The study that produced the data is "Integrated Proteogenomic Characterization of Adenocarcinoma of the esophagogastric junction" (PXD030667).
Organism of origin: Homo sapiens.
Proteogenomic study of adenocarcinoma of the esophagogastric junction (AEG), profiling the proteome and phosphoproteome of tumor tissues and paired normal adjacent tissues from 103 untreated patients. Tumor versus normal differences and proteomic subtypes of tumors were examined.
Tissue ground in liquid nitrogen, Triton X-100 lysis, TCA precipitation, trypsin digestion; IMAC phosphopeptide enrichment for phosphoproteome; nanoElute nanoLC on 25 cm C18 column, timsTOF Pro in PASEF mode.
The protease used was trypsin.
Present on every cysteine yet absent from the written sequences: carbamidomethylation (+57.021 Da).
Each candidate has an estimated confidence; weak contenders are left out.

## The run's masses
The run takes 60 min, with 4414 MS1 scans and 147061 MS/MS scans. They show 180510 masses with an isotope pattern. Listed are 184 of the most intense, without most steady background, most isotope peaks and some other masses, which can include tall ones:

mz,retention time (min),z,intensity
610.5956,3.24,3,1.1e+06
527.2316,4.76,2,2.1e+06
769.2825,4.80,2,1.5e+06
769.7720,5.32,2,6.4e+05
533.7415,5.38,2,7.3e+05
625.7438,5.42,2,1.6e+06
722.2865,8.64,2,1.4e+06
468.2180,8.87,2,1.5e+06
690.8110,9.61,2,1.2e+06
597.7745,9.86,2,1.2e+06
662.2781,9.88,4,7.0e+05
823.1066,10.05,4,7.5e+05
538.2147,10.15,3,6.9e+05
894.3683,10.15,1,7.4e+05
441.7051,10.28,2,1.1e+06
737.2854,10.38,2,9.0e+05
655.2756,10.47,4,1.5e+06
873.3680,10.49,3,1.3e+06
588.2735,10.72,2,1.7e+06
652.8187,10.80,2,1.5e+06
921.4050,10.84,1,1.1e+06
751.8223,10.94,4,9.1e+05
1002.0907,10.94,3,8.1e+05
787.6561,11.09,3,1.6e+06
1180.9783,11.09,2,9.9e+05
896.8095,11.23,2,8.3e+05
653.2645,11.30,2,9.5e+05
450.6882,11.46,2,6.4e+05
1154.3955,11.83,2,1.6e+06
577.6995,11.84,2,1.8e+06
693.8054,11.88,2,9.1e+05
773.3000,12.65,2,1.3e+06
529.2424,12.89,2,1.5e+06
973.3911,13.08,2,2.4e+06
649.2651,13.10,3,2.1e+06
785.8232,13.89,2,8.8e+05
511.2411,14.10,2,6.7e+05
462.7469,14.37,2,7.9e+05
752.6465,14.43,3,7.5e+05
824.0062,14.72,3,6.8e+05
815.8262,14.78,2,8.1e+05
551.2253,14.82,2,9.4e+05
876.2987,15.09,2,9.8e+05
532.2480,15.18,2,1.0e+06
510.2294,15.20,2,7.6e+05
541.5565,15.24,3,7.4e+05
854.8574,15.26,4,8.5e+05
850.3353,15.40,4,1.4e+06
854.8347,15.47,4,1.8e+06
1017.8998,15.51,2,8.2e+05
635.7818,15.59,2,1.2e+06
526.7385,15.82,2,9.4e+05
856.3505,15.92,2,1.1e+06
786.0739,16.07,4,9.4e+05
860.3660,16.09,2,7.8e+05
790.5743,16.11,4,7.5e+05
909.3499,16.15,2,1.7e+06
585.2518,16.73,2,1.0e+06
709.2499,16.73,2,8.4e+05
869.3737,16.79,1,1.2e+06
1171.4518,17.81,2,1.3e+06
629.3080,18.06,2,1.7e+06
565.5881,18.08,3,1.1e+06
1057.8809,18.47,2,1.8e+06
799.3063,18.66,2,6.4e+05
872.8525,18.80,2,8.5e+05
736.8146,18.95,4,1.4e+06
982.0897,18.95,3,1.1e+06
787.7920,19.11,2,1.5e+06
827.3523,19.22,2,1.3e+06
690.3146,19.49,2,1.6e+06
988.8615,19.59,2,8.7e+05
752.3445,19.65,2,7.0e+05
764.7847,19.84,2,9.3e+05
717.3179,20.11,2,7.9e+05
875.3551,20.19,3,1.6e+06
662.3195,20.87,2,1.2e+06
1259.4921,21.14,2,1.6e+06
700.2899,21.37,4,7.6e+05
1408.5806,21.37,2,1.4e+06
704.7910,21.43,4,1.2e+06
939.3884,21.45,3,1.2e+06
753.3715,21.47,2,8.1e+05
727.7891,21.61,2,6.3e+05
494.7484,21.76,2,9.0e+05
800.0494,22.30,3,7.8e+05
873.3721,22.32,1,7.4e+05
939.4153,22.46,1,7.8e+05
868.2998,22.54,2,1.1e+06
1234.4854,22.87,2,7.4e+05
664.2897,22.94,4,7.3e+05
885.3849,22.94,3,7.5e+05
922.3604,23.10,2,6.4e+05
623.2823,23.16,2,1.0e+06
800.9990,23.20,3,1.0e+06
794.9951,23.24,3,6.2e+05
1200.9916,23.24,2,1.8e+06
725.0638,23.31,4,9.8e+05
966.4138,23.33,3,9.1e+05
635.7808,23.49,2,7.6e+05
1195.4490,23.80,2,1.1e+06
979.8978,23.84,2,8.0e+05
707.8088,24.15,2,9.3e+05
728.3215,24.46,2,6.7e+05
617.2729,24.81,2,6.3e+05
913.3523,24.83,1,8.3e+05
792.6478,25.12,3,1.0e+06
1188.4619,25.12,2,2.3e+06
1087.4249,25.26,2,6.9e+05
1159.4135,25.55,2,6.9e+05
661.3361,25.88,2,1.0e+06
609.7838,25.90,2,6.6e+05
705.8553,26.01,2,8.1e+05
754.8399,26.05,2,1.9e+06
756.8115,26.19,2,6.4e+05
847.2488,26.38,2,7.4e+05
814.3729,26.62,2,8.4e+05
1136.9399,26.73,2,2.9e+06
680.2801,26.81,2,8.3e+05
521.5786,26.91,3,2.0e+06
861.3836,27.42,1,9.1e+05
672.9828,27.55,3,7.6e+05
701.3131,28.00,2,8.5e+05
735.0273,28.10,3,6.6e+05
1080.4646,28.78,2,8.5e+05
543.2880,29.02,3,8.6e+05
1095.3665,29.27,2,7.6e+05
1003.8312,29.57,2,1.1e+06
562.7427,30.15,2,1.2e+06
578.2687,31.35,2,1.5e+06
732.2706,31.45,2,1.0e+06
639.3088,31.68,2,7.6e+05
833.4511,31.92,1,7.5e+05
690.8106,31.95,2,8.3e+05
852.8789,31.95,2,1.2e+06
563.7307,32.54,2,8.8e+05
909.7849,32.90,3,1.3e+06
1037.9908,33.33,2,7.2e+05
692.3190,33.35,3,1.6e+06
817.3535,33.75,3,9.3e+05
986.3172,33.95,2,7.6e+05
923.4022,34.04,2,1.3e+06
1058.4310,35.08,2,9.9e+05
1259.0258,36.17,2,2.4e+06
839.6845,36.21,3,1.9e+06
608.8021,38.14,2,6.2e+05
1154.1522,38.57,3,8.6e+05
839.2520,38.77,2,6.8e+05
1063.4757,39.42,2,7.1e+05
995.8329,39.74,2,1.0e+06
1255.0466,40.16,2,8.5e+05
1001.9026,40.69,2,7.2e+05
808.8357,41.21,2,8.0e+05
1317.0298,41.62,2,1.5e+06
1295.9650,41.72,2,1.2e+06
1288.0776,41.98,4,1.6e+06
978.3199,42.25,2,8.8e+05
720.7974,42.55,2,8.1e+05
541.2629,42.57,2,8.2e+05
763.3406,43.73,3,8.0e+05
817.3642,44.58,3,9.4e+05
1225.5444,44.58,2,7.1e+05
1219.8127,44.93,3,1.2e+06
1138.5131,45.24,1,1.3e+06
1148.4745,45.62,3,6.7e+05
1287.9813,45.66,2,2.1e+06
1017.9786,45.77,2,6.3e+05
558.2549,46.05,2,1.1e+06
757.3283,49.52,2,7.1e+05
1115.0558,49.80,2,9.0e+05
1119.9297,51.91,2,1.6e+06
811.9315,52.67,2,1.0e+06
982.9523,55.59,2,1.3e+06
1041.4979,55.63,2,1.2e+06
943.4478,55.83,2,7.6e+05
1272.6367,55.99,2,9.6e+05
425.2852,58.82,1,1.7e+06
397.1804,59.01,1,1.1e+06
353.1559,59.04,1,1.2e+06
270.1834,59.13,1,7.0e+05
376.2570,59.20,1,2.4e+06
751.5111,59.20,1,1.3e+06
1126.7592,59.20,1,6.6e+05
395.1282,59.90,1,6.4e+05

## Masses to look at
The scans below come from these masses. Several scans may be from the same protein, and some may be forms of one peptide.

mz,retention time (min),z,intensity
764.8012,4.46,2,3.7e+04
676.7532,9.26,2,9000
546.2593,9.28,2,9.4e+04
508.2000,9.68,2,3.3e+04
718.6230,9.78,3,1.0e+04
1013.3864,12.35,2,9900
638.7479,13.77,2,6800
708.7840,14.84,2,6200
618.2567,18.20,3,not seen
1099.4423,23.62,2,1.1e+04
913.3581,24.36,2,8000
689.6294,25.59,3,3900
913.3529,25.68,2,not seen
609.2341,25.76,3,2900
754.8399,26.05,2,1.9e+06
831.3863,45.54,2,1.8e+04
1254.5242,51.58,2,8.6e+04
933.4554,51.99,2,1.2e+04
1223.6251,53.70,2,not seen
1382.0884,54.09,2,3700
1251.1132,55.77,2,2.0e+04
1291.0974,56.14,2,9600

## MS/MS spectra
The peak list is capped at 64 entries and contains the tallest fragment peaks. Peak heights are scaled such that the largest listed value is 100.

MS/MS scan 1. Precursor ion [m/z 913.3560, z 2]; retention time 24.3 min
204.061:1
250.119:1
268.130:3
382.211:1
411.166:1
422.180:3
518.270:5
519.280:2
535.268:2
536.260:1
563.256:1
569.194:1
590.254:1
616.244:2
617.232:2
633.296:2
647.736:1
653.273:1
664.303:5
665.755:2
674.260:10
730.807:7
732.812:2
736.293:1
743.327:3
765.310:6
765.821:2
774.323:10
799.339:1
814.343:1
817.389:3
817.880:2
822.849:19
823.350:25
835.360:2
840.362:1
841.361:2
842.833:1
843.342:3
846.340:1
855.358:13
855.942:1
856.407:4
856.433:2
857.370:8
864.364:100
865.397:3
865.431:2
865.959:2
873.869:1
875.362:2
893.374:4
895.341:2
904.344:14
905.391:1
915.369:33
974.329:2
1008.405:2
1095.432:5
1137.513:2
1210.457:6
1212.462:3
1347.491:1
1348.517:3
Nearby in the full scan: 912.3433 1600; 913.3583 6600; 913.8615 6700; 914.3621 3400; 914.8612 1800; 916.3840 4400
Hits:
1) T(+79.97)PSLHDSDNDELSCR	98%
Protein: Enhancer of polycomb homolog 1 (EPC1, Q9H2F5)
Fragment ions: 422.180 -> y3+; 535.268 -> y4+; 664.303 -> y5+; 893.374 -> y7+; 1008.405 -> y8+; 1095.432 -> y9+; 1210.457 -> y10+; 674.260 -> y11++; 730.807 -> y12++; 774.323 -> y13++; 822.849 -> y14++; 616.244 -> b5+; 875.362 -> y7-H2O+; 665.755 -> y11-NH3++; 765.310 -> y13-H2O++; 765.821 -> y13-NH3++; 814.343 -> y14-NH3++; 268.130 -> b3-H3PO4+; 518.270 -> b5-H3PO4+; 633.296 -> b6-H3PO4+; 835.360 -> b8-H3PO4+; 864.364 -> precursor-H3PO4++; 904.344 -> precursor-H2O++; 823.350 -> y14++ iso1

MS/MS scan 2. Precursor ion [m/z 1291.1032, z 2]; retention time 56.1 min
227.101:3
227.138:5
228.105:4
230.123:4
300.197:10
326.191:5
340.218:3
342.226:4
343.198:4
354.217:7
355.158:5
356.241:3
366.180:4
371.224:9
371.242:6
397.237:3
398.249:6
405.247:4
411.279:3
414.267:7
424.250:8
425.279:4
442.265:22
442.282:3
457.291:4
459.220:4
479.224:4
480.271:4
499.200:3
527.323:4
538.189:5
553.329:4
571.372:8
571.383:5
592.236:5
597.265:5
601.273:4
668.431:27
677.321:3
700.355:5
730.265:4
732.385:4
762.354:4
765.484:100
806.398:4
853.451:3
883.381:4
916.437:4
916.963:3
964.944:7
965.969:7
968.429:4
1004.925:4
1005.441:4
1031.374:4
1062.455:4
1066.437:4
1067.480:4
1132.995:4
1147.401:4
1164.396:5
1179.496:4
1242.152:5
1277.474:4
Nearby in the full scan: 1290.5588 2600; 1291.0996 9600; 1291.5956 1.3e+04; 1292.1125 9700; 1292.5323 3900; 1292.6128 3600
Hits:
1) ASLVALPEQTAS(+79.97)EEET(+79.97)PPPLLTK	55%
2) ASLVALPEQT(+79.97)ASEEET(+79.97)PPPLLTK	25%
3) something unlisted	20%
The doubt is over which residue is modified.
Protein: Apoptotic chromatin condensation inducer in the nucleus (ACIN1, Q9UKV3)
Fragment ions (first sequence): 571.383 -> y5+; 668.431 -> y6+; 765.484 -> y7+; 371.224 -> b4+; 442.265 -> b5+; 964.944 -> y17-H3PO4++; 1004.925 -> y17-H2O++; 424.250 -> b5-H2O+; 414.267 -> a5+; 227.101 -> int. PE; 355.158 -> int. PEQ; 405.247 -> int. PPPL

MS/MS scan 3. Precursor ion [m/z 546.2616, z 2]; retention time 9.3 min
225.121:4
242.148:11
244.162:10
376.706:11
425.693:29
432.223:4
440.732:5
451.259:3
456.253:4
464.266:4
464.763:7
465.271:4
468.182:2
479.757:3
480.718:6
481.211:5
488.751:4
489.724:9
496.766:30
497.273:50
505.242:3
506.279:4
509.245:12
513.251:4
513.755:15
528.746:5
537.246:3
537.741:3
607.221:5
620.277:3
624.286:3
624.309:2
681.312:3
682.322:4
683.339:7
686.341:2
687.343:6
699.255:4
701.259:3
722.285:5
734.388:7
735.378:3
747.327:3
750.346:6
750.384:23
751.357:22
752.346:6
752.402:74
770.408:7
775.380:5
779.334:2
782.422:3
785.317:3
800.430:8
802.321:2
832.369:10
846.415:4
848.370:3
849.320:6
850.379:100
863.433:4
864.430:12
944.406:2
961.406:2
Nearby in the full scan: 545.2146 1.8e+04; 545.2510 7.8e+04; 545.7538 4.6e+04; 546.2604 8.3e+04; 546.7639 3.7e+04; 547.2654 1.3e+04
Hits:
1) LQPERGS(+79.97)PK	99%
Protein: Apoptotic chromatin condensation inducer in the nucleus (ACIN1, Q9UKV3)
Fragment ions: 244.162 -> y2+; 468.182 -> y4+; 624.286 -> y5+; 850.379 -> y7+; 425.693 -> y7++; 489.724 -> y8++; 242.148 -> b2+; 848.370 -> b7+; 752.402 -> y7-H3PO4+; 832.369 -> y7-H2O+; 376.706 -> y7-H3PO4++; 961.406 -> y8-NH3+; 440.732 -> y8-H3PO4++; 480.718 -> y8-H2O++; 481.211 -> y8-NH3++; 225.121 -> b2-NH3+; 750.384 -> b7-H3PO4+; 497.273 -> precursor-H3PO4++; 607.221 -> int. PERGS(+79.97)

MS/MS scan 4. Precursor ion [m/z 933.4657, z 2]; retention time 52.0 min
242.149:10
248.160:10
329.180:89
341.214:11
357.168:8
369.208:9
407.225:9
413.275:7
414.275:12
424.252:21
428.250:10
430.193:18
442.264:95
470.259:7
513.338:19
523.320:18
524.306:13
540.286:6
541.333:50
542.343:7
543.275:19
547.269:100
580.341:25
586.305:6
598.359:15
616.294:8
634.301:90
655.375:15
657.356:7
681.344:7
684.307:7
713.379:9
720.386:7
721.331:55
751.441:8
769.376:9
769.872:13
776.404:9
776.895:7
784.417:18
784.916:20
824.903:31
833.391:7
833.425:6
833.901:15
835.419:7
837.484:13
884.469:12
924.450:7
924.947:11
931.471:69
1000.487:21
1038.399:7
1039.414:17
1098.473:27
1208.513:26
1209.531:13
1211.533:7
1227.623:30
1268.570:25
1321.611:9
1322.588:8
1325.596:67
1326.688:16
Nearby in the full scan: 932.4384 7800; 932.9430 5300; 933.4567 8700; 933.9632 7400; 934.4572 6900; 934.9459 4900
Hits:
1) TVQLVGGLS(+79.97)PLSSPSDTK	99%
Protein: Apoptotic chromatin condensation inducer in the nucleus (ACIN1, Q9UKV3)
Fragment ions: 248.160 -> y2+; 547.269 -> y5+; 634.301 -> y6+; 721.331 -> y7+; 931.471 -> y9+; 1098.473 -> y10+; 1268.570 -> y12+; 1325.596 -> y13+; 769.376 -> y15++; 329.180 -> b3+; 442.264 -> b4+; 541.333 -> b5+; 598.359 -> b6+; 655.375 -> b7+; 616.294 -> y6-H2O+; 1000.487 -> y10-H3PO4+; 1227.623 -> y13-H3PO4+; 1326.688 -> y14-H3PO4+; 720.386 -> y15-H3PO4++; 784.417 -> y16-H3PO4++; 424.252 -> b4-H2O+; 523.320 -> b5-H2O+; 524.306 -> b5-NH3+; 580.341 -> b6-H2O+; 837.484 -> b9-H3PO4+; 513.338 -> a5+; 884.469 -> precursor-H3PO4++; 924.450 -> precursor-H2O++; 924.947 -> precursor-NH3++; 242.149 -> int. QL; 341.214 -> int. VQL; 769.872 -> y15++ iso1; 784.916 -> y16-H3PO4++ iso1

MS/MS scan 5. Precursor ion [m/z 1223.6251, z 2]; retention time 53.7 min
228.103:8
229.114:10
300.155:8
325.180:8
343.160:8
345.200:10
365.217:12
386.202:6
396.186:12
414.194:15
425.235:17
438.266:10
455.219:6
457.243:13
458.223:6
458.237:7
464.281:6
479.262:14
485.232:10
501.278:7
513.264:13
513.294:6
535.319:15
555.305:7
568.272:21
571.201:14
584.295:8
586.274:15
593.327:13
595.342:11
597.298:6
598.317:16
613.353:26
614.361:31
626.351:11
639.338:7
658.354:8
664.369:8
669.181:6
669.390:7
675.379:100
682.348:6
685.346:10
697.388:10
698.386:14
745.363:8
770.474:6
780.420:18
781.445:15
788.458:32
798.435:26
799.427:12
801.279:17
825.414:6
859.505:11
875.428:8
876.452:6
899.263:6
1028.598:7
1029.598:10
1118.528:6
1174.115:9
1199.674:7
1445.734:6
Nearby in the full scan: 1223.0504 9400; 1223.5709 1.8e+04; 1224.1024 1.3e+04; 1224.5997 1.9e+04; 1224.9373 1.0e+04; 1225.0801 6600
Hits:
1) VLPSSAAATPQQTS(+79.97)PAALPVFNAK	75%
2) VLPSSAAATPQQT(+79.97)SPAALPVFNAK	10%
The doubt is over which residue is modified.
Protein: Enhancer of polycomb homolog 1 (EPC1, Q9H2F5)
Fragment ions (first sequence): 479.262 -> y4+; 675.379 -> y6+; 788.458 -> y7+; 859.505 -> y8+; 875.428 -> y16++; 555.305 -> b6+; 626.351 -> b7+; 697.388 -> b8+; 798.435 -> b9+; 658.354 -> y6-NH3+; 780.420 -> b9-H2O+; 669.390 -> a8+; 343.160 -> int. PSSA; 458.237 -> int. PVFN; 485.232 -> int. PSSAAA

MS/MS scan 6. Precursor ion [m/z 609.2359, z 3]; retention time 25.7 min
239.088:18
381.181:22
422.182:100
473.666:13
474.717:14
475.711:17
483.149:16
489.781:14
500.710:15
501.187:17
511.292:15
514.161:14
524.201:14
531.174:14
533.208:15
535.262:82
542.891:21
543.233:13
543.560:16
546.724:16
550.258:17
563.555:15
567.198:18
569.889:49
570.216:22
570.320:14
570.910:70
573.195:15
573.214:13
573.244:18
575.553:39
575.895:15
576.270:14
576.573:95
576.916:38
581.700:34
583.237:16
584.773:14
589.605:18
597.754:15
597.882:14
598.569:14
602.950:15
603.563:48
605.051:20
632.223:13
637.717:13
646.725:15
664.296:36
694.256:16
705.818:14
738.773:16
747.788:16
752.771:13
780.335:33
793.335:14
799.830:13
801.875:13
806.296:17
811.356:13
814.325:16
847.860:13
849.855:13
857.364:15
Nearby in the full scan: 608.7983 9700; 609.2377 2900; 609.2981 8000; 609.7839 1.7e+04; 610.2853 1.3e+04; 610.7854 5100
Same neutral mass as scan 1, in a different charge state. The peaks in common include scan 1's y3+, y4+ and y5+.
Hits:
1) T(+79.97)PSLHDSDNDELSCR	50%
2) TPSLHDS(+79.97)DNDELSCR	20%
3) TPS(+79.97)LHDSDNDELSCR	20%
The doubt is over which residue is modified.
Protein: Enhancer of polycomb homolog 1 (EPC1, Q9H2F5)
Fragment ions (first sequence): 422.182 -> y3+; 535.262 -> y4+; 664.296 -> y5+; 524.201 -> b9++; 581.700 -> b10++; 814.325 -> y14-NH3++; 573.195 -> b10-NH3++; 637.717 -> b11-NH3++; 694.256 -> b12-NH3++; 576.573 -> precursor-H3PO4+++; 603.563 -> precursor-NH3+++; 550.258 -> int. PSLHD

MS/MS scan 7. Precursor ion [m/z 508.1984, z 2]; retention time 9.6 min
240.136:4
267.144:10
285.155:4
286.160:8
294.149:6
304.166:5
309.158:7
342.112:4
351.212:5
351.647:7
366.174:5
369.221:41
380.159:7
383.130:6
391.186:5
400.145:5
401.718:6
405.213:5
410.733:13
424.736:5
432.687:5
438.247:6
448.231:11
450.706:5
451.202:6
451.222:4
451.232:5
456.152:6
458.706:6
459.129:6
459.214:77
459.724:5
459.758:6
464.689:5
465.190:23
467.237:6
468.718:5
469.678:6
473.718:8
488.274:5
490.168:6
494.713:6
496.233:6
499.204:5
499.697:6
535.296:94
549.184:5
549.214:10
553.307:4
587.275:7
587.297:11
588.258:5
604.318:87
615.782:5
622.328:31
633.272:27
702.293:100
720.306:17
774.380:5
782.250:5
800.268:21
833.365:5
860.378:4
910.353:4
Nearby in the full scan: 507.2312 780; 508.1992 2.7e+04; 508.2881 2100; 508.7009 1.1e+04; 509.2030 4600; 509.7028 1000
Hits:
1) SKS(+79.97)PS(+79.97)PPR	55%
2) S(+79.97)KSPS(+79.97)PPR	40%
The doubt is over which residue is modified.
Protein: Apoptotic chromatin condensation inducer in the nucleus (ACIN1, Q9UKV3)
Fragment ions (first sequence): 369.221 -> y3+; 633.272 -> y5+; 800.268 -> y6+; 464.689 -> y7++; 383.130 -> b3+; 351.212 -> y3-H2O+; 438.247 -> y4-H3PO4+; 535.296 -> y5-H3PO4+; 702.293 -> y6-H3PO4+; 351.647 -> y6-H3PO4++; 910.353 -> y7-H2O+; 285.155 -> b3-H3PO4+; 459.214 -> precursor-H3PO4++

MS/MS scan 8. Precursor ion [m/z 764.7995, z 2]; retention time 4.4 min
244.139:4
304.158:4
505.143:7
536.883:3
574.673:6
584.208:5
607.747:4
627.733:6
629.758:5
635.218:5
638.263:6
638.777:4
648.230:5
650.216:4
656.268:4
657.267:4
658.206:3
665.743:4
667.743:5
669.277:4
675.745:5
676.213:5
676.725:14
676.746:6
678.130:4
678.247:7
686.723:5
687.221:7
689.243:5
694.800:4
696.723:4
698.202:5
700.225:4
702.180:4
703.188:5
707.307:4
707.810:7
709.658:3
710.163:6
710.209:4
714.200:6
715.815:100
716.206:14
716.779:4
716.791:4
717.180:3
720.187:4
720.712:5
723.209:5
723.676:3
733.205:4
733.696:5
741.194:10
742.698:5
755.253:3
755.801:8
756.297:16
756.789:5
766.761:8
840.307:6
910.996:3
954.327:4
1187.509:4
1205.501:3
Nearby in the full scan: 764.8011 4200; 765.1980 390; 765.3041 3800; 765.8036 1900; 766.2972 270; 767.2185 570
Hits:
1) RS(+79.97)PSSEDDRDER	40%
2) RSPSS(+79.97)EDDRDER	25%
3) RSPS(+79.97)SEDDRDER	20%
The doubt is over which residue is modified.
Protein: Katanin p80 WD40 repeat-containing subunit B1 (KATNB1, Q9BVA0)
Fragment ions (first sequence): 304.158 -> y2+; 1205.501 -> y10+; 954.327 -> b8+; 1187.509 -> y10-H2O+; 678.247 -> y11-NH3++; 715.815 -> precursor-H3PO4++; 755.801 -> precursor-H2O++; 756.297 -> precursor-NH3++

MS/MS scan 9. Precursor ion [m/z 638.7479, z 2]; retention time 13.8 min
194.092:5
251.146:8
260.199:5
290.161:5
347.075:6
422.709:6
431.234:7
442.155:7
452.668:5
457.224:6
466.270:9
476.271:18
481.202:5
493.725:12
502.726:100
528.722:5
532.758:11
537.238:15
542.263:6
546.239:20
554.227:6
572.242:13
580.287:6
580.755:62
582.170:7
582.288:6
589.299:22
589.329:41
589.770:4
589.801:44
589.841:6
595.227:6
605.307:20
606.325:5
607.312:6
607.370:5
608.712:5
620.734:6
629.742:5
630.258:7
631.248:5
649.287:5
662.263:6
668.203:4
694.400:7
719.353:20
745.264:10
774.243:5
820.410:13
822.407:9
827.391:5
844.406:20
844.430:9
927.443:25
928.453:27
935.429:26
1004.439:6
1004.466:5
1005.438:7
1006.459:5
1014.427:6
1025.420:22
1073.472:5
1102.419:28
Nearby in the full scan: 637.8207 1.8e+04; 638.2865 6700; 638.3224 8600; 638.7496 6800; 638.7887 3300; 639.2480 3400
Hits:
1) SSS(+79.97)DTNESEIK	95%
Protein: Ribonucleoside-diphosphate reductase subunit M2 B (RRM2B, Q7LG56)
Fragment ions: 260.199 -> y2+; 476.271 -> y4+; 605.307 -> y5+; 719.353 -> y6+; 820.410 -> y7+; 935.429 -> y8+; 1102.419 -> y9+; 595.227 -> y10++; 1004.466 -> y9-H3PO4+; 502.726 -> y9-H3PO4++; 546.239 -> y10-H3PO4++; 589.770 -> precursor-H3PO4++; 629.742 -> precursor-H2O++

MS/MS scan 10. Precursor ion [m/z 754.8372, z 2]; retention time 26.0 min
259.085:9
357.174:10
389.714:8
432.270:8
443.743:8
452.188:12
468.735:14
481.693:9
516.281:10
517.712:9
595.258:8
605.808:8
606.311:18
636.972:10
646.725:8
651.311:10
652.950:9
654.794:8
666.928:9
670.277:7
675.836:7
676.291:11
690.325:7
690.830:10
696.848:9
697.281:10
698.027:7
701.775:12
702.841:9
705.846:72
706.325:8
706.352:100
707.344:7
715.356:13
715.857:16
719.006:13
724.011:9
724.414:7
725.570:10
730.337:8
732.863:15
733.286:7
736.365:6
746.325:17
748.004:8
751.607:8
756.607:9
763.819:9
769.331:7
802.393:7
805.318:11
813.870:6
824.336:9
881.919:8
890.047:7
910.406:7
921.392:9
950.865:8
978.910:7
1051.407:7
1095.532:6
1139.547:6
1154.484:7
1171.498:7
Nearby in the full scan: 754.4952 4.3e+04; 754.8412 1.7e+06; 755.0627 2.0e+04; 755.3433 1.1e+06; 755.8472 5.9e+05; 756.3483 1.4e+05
Hits: unknown

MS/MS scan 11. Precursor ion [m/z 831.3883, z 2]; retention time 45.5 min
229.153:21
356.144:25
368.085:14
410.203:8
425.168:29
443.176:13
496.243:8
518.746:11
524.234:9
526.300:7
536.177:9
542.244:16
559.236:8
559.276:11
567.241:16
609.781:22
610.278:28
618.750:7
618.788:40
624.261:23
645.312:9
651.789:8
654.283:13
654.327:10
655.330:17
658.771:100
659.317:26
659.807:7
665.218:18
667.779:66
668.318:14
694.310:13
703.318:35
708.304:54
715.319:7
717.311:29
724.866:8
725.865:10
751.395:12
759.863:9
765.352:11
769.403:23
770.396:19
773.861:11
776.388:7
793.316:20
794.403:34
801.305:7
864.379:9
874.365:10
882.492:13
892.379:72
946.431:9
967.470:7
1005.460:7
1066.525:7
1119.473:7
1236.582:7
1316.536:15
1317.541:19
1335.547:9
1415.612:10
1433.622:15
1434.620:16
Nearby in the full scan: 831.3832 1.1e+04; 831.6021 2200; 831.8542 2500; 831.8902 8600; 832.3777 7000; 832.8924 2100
Hits:
1) AES(+79.97)PAEKVPEESVLP	99%
Protein: Apoptotic chromatin condensation inducer in the nucleus (ACIN1, Q9UKV3)
Fragment ions: 229.153 -> y2+; 770.396 -> y7+; 368.085 -> b3+; 536.177 -> b5+; 665.218 -> b6+; 793.316 -> b7+; 892.379 -> b8+; 624.261 -> b11++; 667.779 -> b12++; 1433.622 -> b13+; 717.311 -> b13++; 773.861 -> b14++; 655.330 -> y6-H2O+; 567.241 -> b6-H3PO4+; 794.403 -> b8-H3PO4+; 874.365 -> b8-H2O+; 1236.582 -> b12-H3PO4+; 1316.536 -> b12-H2O+; 1317.541 -> b12-NH3+; 618.788 -> b12-H3PO4++; 658.771 -> b12-H2O++; 1415.612 -> b13-H2O+; 668.318 -> b13-H3PO4++; 708.304 -> b13-H2O++; 724.866 -> b14-H3PO4++; 765.352 -> b14-NH3++; 356.144 -> int. PEE; 443.176 -> int. PEES; 542.244 -> int. PEESV; 1434.620 -> b13+ iso1

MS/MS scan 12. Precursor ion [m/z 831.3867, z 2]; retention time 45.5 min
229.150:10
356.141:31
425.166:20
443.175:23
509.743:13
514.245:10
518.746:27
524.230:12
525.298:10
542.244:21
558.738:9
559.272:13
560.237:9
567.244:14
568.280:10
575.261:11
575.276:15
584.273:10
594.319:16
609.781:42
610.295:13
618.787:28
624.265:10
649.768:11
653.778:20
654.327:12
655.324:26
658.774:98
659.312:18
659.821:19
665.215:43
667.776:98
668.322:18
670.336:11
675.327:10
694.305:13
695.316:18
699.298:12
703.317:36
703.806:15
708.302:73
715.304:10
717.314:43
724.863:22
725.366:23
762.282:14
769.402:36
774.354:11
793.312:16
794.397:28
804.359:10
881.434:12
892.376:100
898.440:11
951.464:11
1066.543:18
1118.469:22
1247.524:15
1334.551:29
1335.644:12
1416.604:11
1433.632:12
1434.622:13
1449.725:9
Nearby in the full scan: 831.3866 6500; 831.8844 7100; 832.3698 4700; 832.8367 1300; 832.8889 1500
Same precursor as scan 11 and at about the same time. The peaks in common include scan 11's b6+, b7+, b8+, b11++, b12++, b13+, b13++ and y2+.
Hits:
1) AES(+79.97)PAEKVPEESVLP	99%
Protein: Apoptotic chromatin condensation inducer in the nucleus (ACIN1, Q9UKV3)
Fragment ions: 229.150 -> y2+; 665.215 -> b6+; 793.312 -> b7+; 892.376 -> b8+; 1118.469 -> b10+; 1247.524 -> b11+; 624.265 -> b11++; 1334.551 -> b12+; 667.776 -> b12++; 1433.632 -> b13+; 717.314 -> b13++; 655.324 -> y6-H2O+; 567.244 -> b6-H3PO4+; 794.397 -> b8-H3PO4+; 575.276 -> b11-H3PO4++; 618.787 -> b12-H3PO4++; 658.774 -> b12-H2O++; 1335.644 -> b13-H3PO4+; 1416.604 -> b13-NH3+; 668.322 -> b13-H3PO4++; 708.302 -> b13-H2O++; 724.863 -> b14-H3PO4++; 443.175 -> int. PEES; 525.298 -> int. PAEKV; 542.244 -> int. PEESV; 725.366 -> b14-H3PO4++ iso1

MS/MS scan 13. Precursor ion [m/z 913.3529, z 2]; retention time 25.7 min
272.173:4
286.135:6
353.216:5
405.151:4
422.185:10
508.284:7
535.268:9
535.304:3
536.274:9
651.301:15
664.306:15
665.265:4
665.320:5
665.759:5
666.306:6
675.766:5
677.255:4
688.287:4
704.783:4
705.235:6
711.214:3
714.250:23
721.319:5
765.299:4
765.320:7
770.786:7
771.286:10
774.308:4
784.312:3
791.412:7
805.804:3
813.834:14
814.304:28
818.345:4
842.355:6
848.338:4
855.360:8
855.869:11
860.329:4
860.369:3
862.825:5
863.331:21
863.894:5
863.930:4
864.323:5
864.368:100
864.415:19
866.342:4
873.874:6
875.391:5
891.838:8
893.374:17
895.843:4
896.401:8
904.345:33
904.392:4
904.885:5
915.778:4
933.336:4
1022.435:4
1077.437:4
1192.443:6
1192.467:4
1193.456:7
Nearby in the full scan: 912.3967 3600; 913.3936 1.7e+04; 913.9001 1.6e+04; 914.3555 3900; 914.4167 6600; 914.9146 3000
The same precursor as scan 1. A modification may sit on another residue here, which would move the fragments between the two sites. Shared peaks include that scan's y3+, y4+, y5+ and y7+.
Hits:
1) TPSLHDS(+79.97)DNDELSCR	99%
Protein: Enhancer of polycomb homolog 1 (EPC1, Q9H2F5)
Fragment ions: 422.185 -> y3+; 535.268 -> y4+; 664.306 -> y5+; 893.374 -> y7+; 714.250 -> y11++; 770.786 -> y12++; 814.304 -> y13++; 862.825 -> y14++; 286.135 -> b3+; 536.274 -> b5+; 651.301 -> b6+; 933.336 -> b8+; 405.151 -> y3-NH3+; 1077.437 -> y9-H3PO4+; 1192.443 -> y10-H3PO4+; 665.265 -> y11-H3PO4++; 705.235 -> y11-H2O++; 765.320 -> y13-H3PO4++; 805.804 -> y13-NH3++; 813.834 -> y14-H3PO4++; 1193.456 -> b11-H3PO4+; 508.284 -> a5+; 864.368 -> precursor-H3PO4++; 904.345 -> precursor-H2O++; 771.286 -> y12++ iso1

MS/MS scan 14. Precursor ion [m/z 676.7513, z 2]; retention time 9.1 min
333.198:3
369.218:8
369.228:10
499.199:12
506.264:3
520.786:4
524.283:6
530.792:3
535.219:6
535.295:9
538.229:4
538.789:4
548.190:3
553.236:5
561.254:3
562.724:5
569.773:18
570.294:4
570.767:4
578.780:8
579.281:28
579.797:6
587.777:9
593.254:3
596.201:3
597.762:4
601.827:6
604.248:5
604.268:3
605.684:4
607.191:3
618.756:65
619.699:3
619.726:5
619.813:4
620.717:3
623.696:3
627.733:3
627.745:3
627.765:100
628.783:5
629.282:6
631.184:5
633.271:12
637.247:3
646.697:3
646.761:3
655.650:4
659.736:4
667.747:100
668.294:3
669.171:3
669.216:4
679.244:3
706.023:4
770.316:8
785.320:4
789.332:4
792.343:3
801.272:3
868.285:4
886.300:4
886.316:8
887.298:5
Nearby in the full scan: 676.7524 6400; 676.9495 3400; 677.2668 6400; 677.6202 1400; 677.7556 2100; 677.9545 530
Hits:
1) EKS(+79.97)KS(+79.97)PS(+79.97)PPR	30%
2) something unlisted	70%
Protein: Apoptotic chromatin condensation inducer in the nucleus (ACIN1, Q9UKV3), if the peptide is right
Fragment ions: 369.228 -> y3+; 633.271 -> y5+; 548.190 -> y8++; 553.236 -> b4+; 535.295 -> y5-H3PO4+; 499.199 -> y8-H3PO4++; 535.219 -> b4-H2O+; 886.316 -> b7-H3PO4+; 627.765 -> precursor-H3PO4++; 667.747 -> precursor-H2O++

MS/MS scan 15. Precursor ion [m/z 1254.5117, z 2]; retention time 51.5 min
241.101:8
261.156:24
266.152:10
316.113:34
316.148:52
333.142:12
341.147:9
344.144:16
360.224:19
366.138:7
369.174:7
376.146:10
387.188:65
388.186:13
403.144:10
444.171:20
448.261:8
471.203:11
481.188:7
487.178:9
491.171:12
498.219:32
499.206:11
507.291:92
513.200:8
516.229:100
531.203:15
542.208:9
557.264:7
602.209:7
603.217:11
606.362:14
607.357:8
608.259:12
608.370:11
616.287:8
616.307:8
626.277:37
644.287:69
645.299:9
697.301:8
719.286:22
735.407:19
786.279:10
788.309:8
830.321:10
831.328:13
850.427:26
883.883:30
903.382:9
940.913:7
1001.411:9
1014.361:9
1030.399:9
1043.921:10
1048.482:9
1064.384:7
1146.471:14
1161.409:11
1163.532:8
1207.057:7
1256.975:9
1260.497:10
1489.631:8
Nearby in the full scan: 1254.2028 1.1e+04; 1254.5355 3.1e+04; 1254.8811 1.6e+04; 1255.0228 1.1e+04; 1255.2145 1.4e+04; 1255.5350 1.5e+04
Hits:
1) SLDAEQPDYDLDS(+79.97)EDEVFVNK	99%
Protein: Enhancer of polycomb homolog 1 (EPC1, Q9H2F5)
Fragment ions: 261.156 -> y2+; 360.224 -> y3+; 507.291 -> y4+; 606.362 -> y5+; 735.407 -> y6+; 850.427 -> y7+; 1146.471 -> y9+; 1489.631 -> y12+; 316.148 -> b3+; 387.188 -> b4+; 516.229 -> b5+; 644.287 -> b6+; 1048.482 -> y9-H3PO4+; 1163.532 -> y10-H3PO4+; 883.883 -> y15-H3PO4++; 369.174 -> b4-H2O+; 498.219 -> b5-H2O+; 626.277 -> b6-H2O+; 1001.411 -> b9-H2O+; 316.113 -> int. DAE; 341.147 -> int. QPD; 344.144 -> int. DLD; 444.171 -> int. DAEQ; 719.286 -> int. PDYDLD

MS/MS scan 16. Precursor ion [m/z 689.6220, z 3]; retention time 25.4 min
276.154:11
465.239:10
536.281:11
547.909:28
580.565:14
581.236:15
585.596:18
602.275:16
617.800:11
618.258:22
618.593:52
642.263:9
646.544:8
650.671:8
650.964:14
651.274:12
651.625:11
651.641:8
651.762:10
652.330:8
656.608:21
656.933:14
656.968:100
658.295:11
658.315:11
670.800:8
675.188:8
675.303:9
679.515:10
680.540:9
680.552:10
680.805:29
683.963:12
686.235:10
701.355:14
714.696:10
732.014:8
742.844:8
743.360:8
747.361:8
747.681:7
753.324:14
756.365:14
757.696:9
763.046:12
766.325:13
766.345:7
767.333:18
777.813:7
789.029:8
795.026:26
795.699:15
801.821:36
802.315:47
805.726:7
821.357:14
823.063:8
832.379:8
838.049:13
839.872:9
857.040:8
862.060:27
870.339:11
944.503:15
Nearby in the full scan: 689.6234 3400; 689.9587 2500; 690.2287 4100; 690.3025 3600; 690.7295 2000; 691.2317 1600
Hits:
1) VDLHADDSRIS(+79.97)EDETER	20%
2) VDLHADDSRISEDET(+79.97)ER	10%
3) VDLHADDS(+79.97)RISEDETER	5%
4) something unlisted	65%
The doubt is over which residue is modified.
Protein: Apoptotic chromatin condensation inducer in the nucleus (ACIN1, Q9UKV3), if the peptide is right
Fragment ions (first sequence): 651.274 -> y10++; 801.821 -> y13++; 870.339 -> y14++; 580.565 -> y14+++; 618.258 -> y15+++; 656.608 -> y16+++; 465.239 -> b4+; 536.281 -> b5+; 766.345 -> b7+; 602.275 -> y10-H3PO4++; 642.263 -> y10-H2O++; 821.357 -> y14-H3PO4++; 656.968 -> precursor-H3PO4+++; 683.963 -> precursor-NH3+++; 802.315 -> y13++ iso1

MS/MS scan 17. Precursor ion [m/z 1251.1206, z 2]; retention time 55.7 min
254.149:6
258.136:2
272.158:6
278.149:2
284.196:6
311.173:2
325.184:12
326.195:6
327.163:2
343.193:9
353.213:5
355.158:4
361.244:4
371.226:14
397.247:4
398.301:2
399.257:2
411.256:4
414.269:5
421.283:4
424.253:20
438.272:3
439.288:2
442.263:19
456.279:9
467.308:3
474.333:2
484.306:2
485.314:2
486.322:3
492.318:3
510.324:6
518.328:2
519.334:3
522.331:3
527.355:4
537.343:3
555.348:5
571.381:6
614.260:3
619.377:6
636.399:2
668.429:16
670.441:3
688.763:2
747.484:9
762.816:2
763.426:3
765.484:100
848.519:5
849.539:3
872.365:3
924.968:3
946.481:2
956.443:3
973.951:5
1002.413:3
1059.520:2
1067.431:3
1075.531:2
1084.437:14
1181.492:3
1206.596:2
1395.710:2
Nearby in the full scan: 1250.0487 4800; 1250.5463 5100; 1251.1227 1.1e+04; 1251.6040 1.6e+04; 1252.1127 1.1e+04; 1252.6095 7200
Hits:
1) ASLVALPEQTASEEET(+79.97)PPPLLTK	98%
Protein: Apoptotic chromatin condensation inducer in the nucleus (ACIN1, Q9UKV3)
Fragment ions: 361.244 -> y3+; 474.333 -> y4+; 571.381 -> y5+; 668.429 -> y6+; 765.484 -> y7+; 1075.531 -> y9+; 973.951 -> y17++; 272.158 -> b3+; 371.226 -> b4+; 442.263 -> b5+; 555.348 -> b6+; 747.484 -> y7-H2O+; 848.519 -> y8-H3PO4+; 924.968 -> y17-H3PO4++; 1206.596 -> y22-H2O++; 254.149 -> b3-H2O+; 353.213 -> b4-H2O+; 424.253 -> b5-H2O+; 537.343 -> b6-H2O+; 763.426 -> b8-H2O+; 414.269 -> a5+; 527.355 -> a6+; 284.196 -> int. LVA; 355.158 -> int. PEQ; 518.328 -> int. PPPLL; 522.331 -> int. PPLLT; 619.377 -> int. PPPLLT

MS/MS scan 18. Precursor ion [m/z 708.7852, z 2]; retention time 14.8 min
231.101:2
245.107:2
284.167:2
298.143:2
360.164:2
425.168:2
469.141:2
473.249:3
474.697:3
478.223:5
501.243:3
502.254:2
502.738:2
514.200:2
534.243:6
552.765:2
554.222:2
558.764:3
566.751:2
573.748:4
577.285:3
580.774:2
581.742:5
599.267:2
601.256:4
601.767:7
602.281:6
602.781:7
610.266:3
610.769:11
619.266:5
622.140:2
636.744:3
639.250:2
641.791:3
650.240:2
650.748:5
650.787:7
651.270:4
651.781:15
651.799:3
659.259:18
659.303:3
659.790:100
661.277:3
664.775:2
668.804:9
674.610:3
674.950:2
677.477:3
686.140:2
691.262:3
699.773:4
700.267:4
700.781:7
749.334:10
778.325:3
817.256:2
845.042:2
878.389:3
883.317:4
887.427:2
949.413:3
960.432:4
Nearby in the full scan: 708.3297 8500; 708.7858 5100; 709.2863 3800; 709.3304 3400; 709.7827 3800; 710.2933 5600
Hits:
1) DSRIS(+79.97)EDETER	55%
2) DS(+79.97)RISEDETER	5%
3) something unlisted	40%
The doubt is over which residue is modified.
Protein: Apoptotic chromatin condensation inducer in the nucleus (ACIN1, Q9UKV3), if the peptide is right
Fragment ions (first sequence): 534.243 -> y4+; 778.325 -> y6+; 651.270 -> y10++; 639.250 -> b5+; 883.317 -> b7+; 960.432 -> y8-H3PO4+; 558.764 -> y9-H3PO4++; 602.281 -> y10-H3PO4++; 659.790 -> precursor-H3PO4++; 699.773 -> precursor-H2O++; 700.267 -> precursor-NH3++; 602.781 -> y10-H3PO4++ iso1

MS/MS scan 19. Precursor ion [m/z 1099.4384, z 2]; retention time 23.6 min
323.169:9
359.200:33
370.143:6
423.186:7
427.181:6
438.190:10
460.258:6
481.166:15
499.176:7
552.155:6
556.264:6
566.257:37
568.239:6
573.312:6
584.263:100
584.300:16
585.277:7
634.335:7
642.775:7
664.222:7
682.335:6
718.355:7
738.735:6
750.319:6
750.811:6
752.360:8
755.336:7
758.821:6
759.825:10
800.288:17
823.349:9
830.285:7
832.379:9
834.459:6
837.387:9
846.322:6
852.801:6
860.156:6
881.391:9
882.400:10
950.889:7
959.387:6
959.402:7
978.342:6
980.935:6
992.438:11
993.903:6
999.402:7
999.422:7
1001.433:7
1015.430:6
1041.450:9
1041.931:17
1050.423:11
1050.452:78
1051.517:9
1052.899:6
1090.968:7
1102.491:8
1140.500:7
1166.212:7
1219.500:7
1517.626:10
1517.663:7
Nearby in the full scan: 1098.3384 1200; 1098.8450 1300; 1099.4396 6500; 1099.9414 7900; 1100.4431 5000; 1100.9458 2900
Hits:
1) LSEGS(+79.97)QPAEEEEDQETPSR	50%
2) LS(+79.97)EGSQPAEEEEDQETPSR	40%
The doubt is over which residue is modified.
Protein: Apoptotic chromatin condensation inducer in the nucleus (ACIN1, Q9UKV3)
Fragment ions (first sequence): 359.200 -> y3+; 460.258 -> y4+; 832.379 -> y7+; 1219.500 -> y10+; 758.821 -> y13++; 999.402 -> y17++; 750.319 -> y13-NH3++; 993.903 -> y18-H3PO4++; 584.263 -> b6-H3PO4+; 664.222 -> b6-H2O+; 752.360 -> b8-H3PO4+; 881.391 -> b9-H3PO4+; 1050.452 -> precursor-H3PO4++; 427.181 -> int. PAEE; 882.400 -> b9-H3PO4+ iso1

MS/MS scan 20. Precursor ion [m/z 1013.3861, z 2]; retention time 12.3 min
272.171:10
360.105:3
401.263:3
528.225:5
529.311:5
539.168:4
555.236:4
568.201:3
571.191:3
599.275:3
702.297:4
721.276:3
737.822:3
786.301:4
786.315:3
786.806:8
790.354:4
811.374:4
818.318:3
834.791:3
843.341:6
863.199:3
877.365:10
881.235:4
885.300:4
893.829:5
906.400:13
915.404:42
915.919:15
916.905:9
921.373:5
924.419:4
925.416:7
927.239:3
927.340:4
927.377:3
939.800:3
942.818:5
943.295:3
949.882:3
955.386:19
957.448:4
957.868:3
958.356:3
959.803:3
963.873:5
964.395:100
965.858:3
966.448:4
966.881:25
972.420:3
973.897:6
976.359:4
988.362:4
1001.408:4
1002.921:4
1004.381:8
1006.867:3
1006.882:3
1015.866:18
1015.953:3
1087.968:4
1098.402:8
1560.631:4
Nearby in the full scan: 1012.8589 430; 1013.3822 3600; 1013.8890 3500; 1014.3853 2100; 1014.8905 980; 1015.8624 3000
Hits:
1) SSS(+79.97)ISEEKGDS(+79.97)DDEKPR	45%
2) S(+79.97)SSISEEKGDS(+79.97)DDEKPR	35%
3) SS(+79.97)SISEEKGDS(+79.97)DDEKPR	5%
4) something unlisted	15%
The doubt is over which residue is modified.
Protein: Apoptotic chromatin condensation inducer in the nucleus (ACIN1, Q9UKV3)
Fragment ions (first sequence): 272.171 -> y2+; 529.311 -> y4+; 1098.402 -> y9+; 786.315 -> y13++; 877.365 -> y15-H3PO4++; 702.297 -> b7-H3PO4+; 964.395 -> precursor-H3PO4++; 1004.381 -> precursor-H2O++; 360.105 -> int. DDE

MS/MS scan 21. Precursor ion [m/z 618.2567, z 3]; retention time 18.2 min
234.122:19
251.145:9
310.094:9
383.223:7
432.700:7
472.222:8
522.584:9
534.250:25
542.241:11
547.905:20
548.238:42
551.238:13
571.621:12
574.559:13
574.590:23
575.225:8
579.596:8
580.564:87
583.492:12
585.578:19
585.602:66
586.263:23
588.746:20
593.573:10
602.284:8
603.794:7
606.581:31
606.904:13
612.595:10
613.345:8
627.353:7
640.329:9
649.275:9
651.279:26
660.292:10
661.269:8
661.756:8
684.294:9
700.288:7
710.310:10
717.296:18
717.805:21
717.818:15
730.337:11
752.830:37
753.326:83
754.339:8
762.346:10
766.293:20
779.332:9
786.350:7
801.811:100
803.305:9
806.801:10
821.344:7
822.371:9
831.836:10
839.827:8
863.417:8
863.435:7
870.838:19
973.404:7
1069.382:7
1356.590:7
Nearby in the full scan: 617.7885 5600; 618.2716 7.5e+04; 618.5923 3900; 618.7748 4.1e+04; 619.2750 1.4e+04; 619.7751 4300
Hits:
1) LHADDSRIS(+79.97)EDETER	65%
2) LHADDS(+79.97)RISEDETER	35%
The doubt is over which residue is modified.
Protein: Apoptotic chromatin condensation inducer in the nucleus (ACIN1, Q9UKV3)
Fragment ions (first sequence): 534.250 -> y4+; 649.275 -> y5+; 766.293 -> y12++; 801.811 -> y13++; 580.564 -> y14+++; 251.145 -> b2+; 839.827 -> b14++; 602.284 -> y10-H3PO4++; 717.296 -> y12-H3PO4++; 752.830 -> y13-H3PO4++; 821.344 -> y14-H3PO4++; 585.602 -> precursor-H3PO4+++

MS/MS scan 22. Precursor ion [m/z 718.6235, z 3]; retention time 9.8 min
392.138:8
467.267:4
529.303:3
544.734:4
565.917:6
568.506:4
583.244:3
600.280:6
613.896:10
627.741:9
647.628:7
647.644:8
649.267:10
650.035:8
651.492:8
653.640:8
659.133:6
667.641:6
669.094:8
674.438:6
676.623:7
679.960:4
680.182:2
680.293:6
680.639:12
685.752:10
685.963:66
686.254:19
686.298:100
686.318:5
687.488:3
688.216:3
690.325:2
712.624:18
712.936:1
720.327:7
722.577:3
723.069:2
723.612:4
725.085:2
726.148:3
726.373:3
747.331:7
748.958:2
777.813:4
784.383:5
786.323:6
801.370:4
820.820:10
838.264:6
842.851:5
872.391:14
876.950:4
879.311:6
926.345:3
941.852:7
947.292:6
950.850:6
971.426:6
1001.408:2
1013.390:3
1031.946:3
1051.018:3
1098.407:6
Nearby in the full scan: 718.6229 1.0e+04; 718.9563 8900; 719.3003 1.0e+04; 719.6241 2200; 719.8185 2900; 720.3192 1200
Hits:
1) KS(+79.97)SSISEEKGDS(+79.97)DDEKPR	45%
2) KSSS(+79.97)ISEEKGDS(+79.97)DDEKPR	25%
3) KSS(+79.97)SISEEKGDS(+79.97)DDEKPR	20%
The doubt is over which residue is modified.
Protein: Apoptotic chromatin condensation inducer in the nucleus (ACIN1, Q9UKV3)
Fragment ions (first sequence): 529.303 -> y4+; 926.345 -> y7+; 1098.407 -> y9+; 786.323 -> y13++; 842.851 -> y14++; 1013.390 -> y17++; 583.244 -> b5+; 941.852 -> b16++; 777.813 -> y13-NH3++; 649.267 -> b12-H3PO4++; 685.963 -> precursor-H3PO4+++; 712.624 -> precursor-H2O+++; 686.298 -> precursor-H3PO4+++ iso1

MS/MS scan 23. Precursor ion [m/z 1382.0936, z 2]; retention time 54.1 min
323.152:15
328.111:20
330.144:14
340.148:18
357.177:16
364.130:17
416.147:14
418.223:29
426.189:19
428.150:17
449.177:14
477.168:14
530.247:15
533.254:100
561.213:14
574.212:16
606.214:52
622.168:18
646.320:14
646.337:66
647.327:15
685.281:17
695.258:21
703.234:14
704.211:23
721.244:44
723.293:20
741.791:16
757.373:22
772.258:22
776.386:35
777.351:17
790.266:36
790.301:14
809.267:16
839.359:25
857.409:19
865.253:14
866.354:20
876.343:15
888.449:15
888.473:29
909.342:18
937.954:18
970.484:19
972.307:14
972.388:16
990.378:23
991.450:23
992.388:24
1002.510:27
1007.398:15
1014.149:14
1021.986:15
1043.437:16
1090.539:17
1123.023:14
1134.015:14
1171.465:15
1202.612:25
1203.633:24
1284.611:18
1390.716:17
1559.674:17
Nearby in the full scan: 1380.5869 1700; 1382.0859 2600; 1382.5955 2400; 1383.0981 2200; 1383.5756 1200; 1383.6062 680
Hits:
1) M(+15.99)TNNEDSLS(+79.97)PTSSTLSNLELDAAEK	45%
2) M(+15.99)TNNEDSLSPTS(+79.97)STLSNLELDAAEK	20%
3) M(+15.99)TNNEDS(+79.97)LSPTSSTLSNLELDAAEK	5%
4) M(+15.99)TNNEDSLSPT(+79.97)SSTLSNLELDAAEK	5%
5) something unlisted	25%
The doubt is over which residue is modified.
Protein: Myocardin-related transcription factor B (MRTFB, Q9ULH7), if the peptide is right
Fragment ions (first sequence): 418.223 -> y4+; 533.254 -> y5+; 646.337 -> y6+; 888.473 -> y8+; 1002.510 -> y9+; 1202.612 -> y11+; 1390.716 -> y13+; 1021.986 -> y19++; 477.168 -> b4+; 606.214 -> b5+; 721.244 -> b6+; 757.373 -> y7-H2O+; 703.234 -> b6-H2O+; 704.211 -> b6-NH3+; 790.266 -> b7-H2O+; 990.378 -> b9-H3PO4+; 449.177 -> a4+; 357.177 -> int. NLE

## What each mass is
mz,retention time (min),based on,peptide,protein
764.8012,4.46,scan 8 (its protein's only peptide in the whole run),RS(+79.97)PSSEDDRDER (site uncertain),KATNB1 (rests on one peptide)
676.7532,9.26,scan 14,EKS(+79.97)KS(+79.97)PS(+79.97)PPR (only a guess),"ACIN1, if the peptide is right"
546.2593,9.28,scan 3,LQPERGS(+79.97)PK,ACIN1
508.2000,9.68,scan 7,SKS(+79.97)PS(+79.97)PPR (site uncertain),ACIN1
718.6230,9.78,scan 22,KS(+79.97)SSISEEKGDS(+79.97)DDEKPR (site uncertain),ACIN1
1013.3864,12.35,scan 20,SSS(+79.97)ISEEKGDS(+79.97)DDEKPR (site uncertain),ACIN1
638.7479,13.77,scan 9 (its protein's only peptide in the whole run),SSS(+79.97)DTNESEIK,RRM2B (rests on one peptide)
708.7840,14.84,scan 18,DSRIS(+79.97)EDETER (uncertain),"ACIN1, if the peptide is right"
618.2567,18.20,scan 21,LHADDSRIS(+79.97)EDETER (site uncertain),ACIN1
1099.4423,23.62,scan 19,LSEGS(+79.97)QPAEEEEDQETPSR (site uncertain),ACIN1
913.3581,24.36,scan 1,T(+79.97)PSLHDSDNDELSCR,EPC1
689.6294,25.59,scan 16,VDLHADDSRIS(+79.97)EDETER (only a guess),"ACIN1, if the peptide is right"
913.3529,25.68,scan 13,TPSLHDS(+79.97)DNDELSCR,EPC1
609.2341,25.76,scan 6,T(+79.97)PSLHDSDNDELSCR (site uncertain),EPC1
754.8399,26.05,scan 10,unlabelled,-
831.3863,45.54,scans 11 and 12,AES(+79.97)PAEKVPEESVLP,ACIN1
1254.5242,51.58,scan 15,SLDAEQPDYDLDS(+79.97)EDEVFVNK,EPC1
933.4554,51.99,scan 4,TVQLVGGLS(+79.97)PLSSPSDTK,ACIN1
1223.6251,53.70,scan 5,VLPSSAAATPQQTS(+79.97)PAALPVFNAK (site uncertain),EPC1
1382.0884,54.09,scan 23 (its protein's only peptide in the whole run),M(+15.99)TNNEDSLS(+79.97)PTSSTLSNLELDAAEK (only a guess),"MRTFB, if the peptide is right (rests on one peptide)"
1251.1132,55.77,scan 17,ASLVALPEQTASEEET(+79.97)PPPLLTK,ACIN1
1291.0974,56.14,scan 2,ASLVALPEQTAS(+79.97)EEET(+79.97)PPPLLTK (site uncertain),ACIN1

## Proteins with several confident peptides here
- Scans 1, 5, 6, 13 and 15: 3 peptides of Enhancer of polycomb homolog 1 (EPC1, Q9H2F5). These scans cover residues 107-127, 344-367 and 533-547 of its 836 residues.
- Scans 2, 3, 4, 7, 11, 12, 17, 19, 20, 21 and 22: 9 peptides of Apoptotic chromatin condensation inducer in the nucleus (ACIN1, Q9UKV3). These scans cover residues 205-222, 239-257, 384-391, 399-421, 470-502, 723-731 and 890-904 of its 1341 residues. Scans 14, 16 and 18 may belong here too.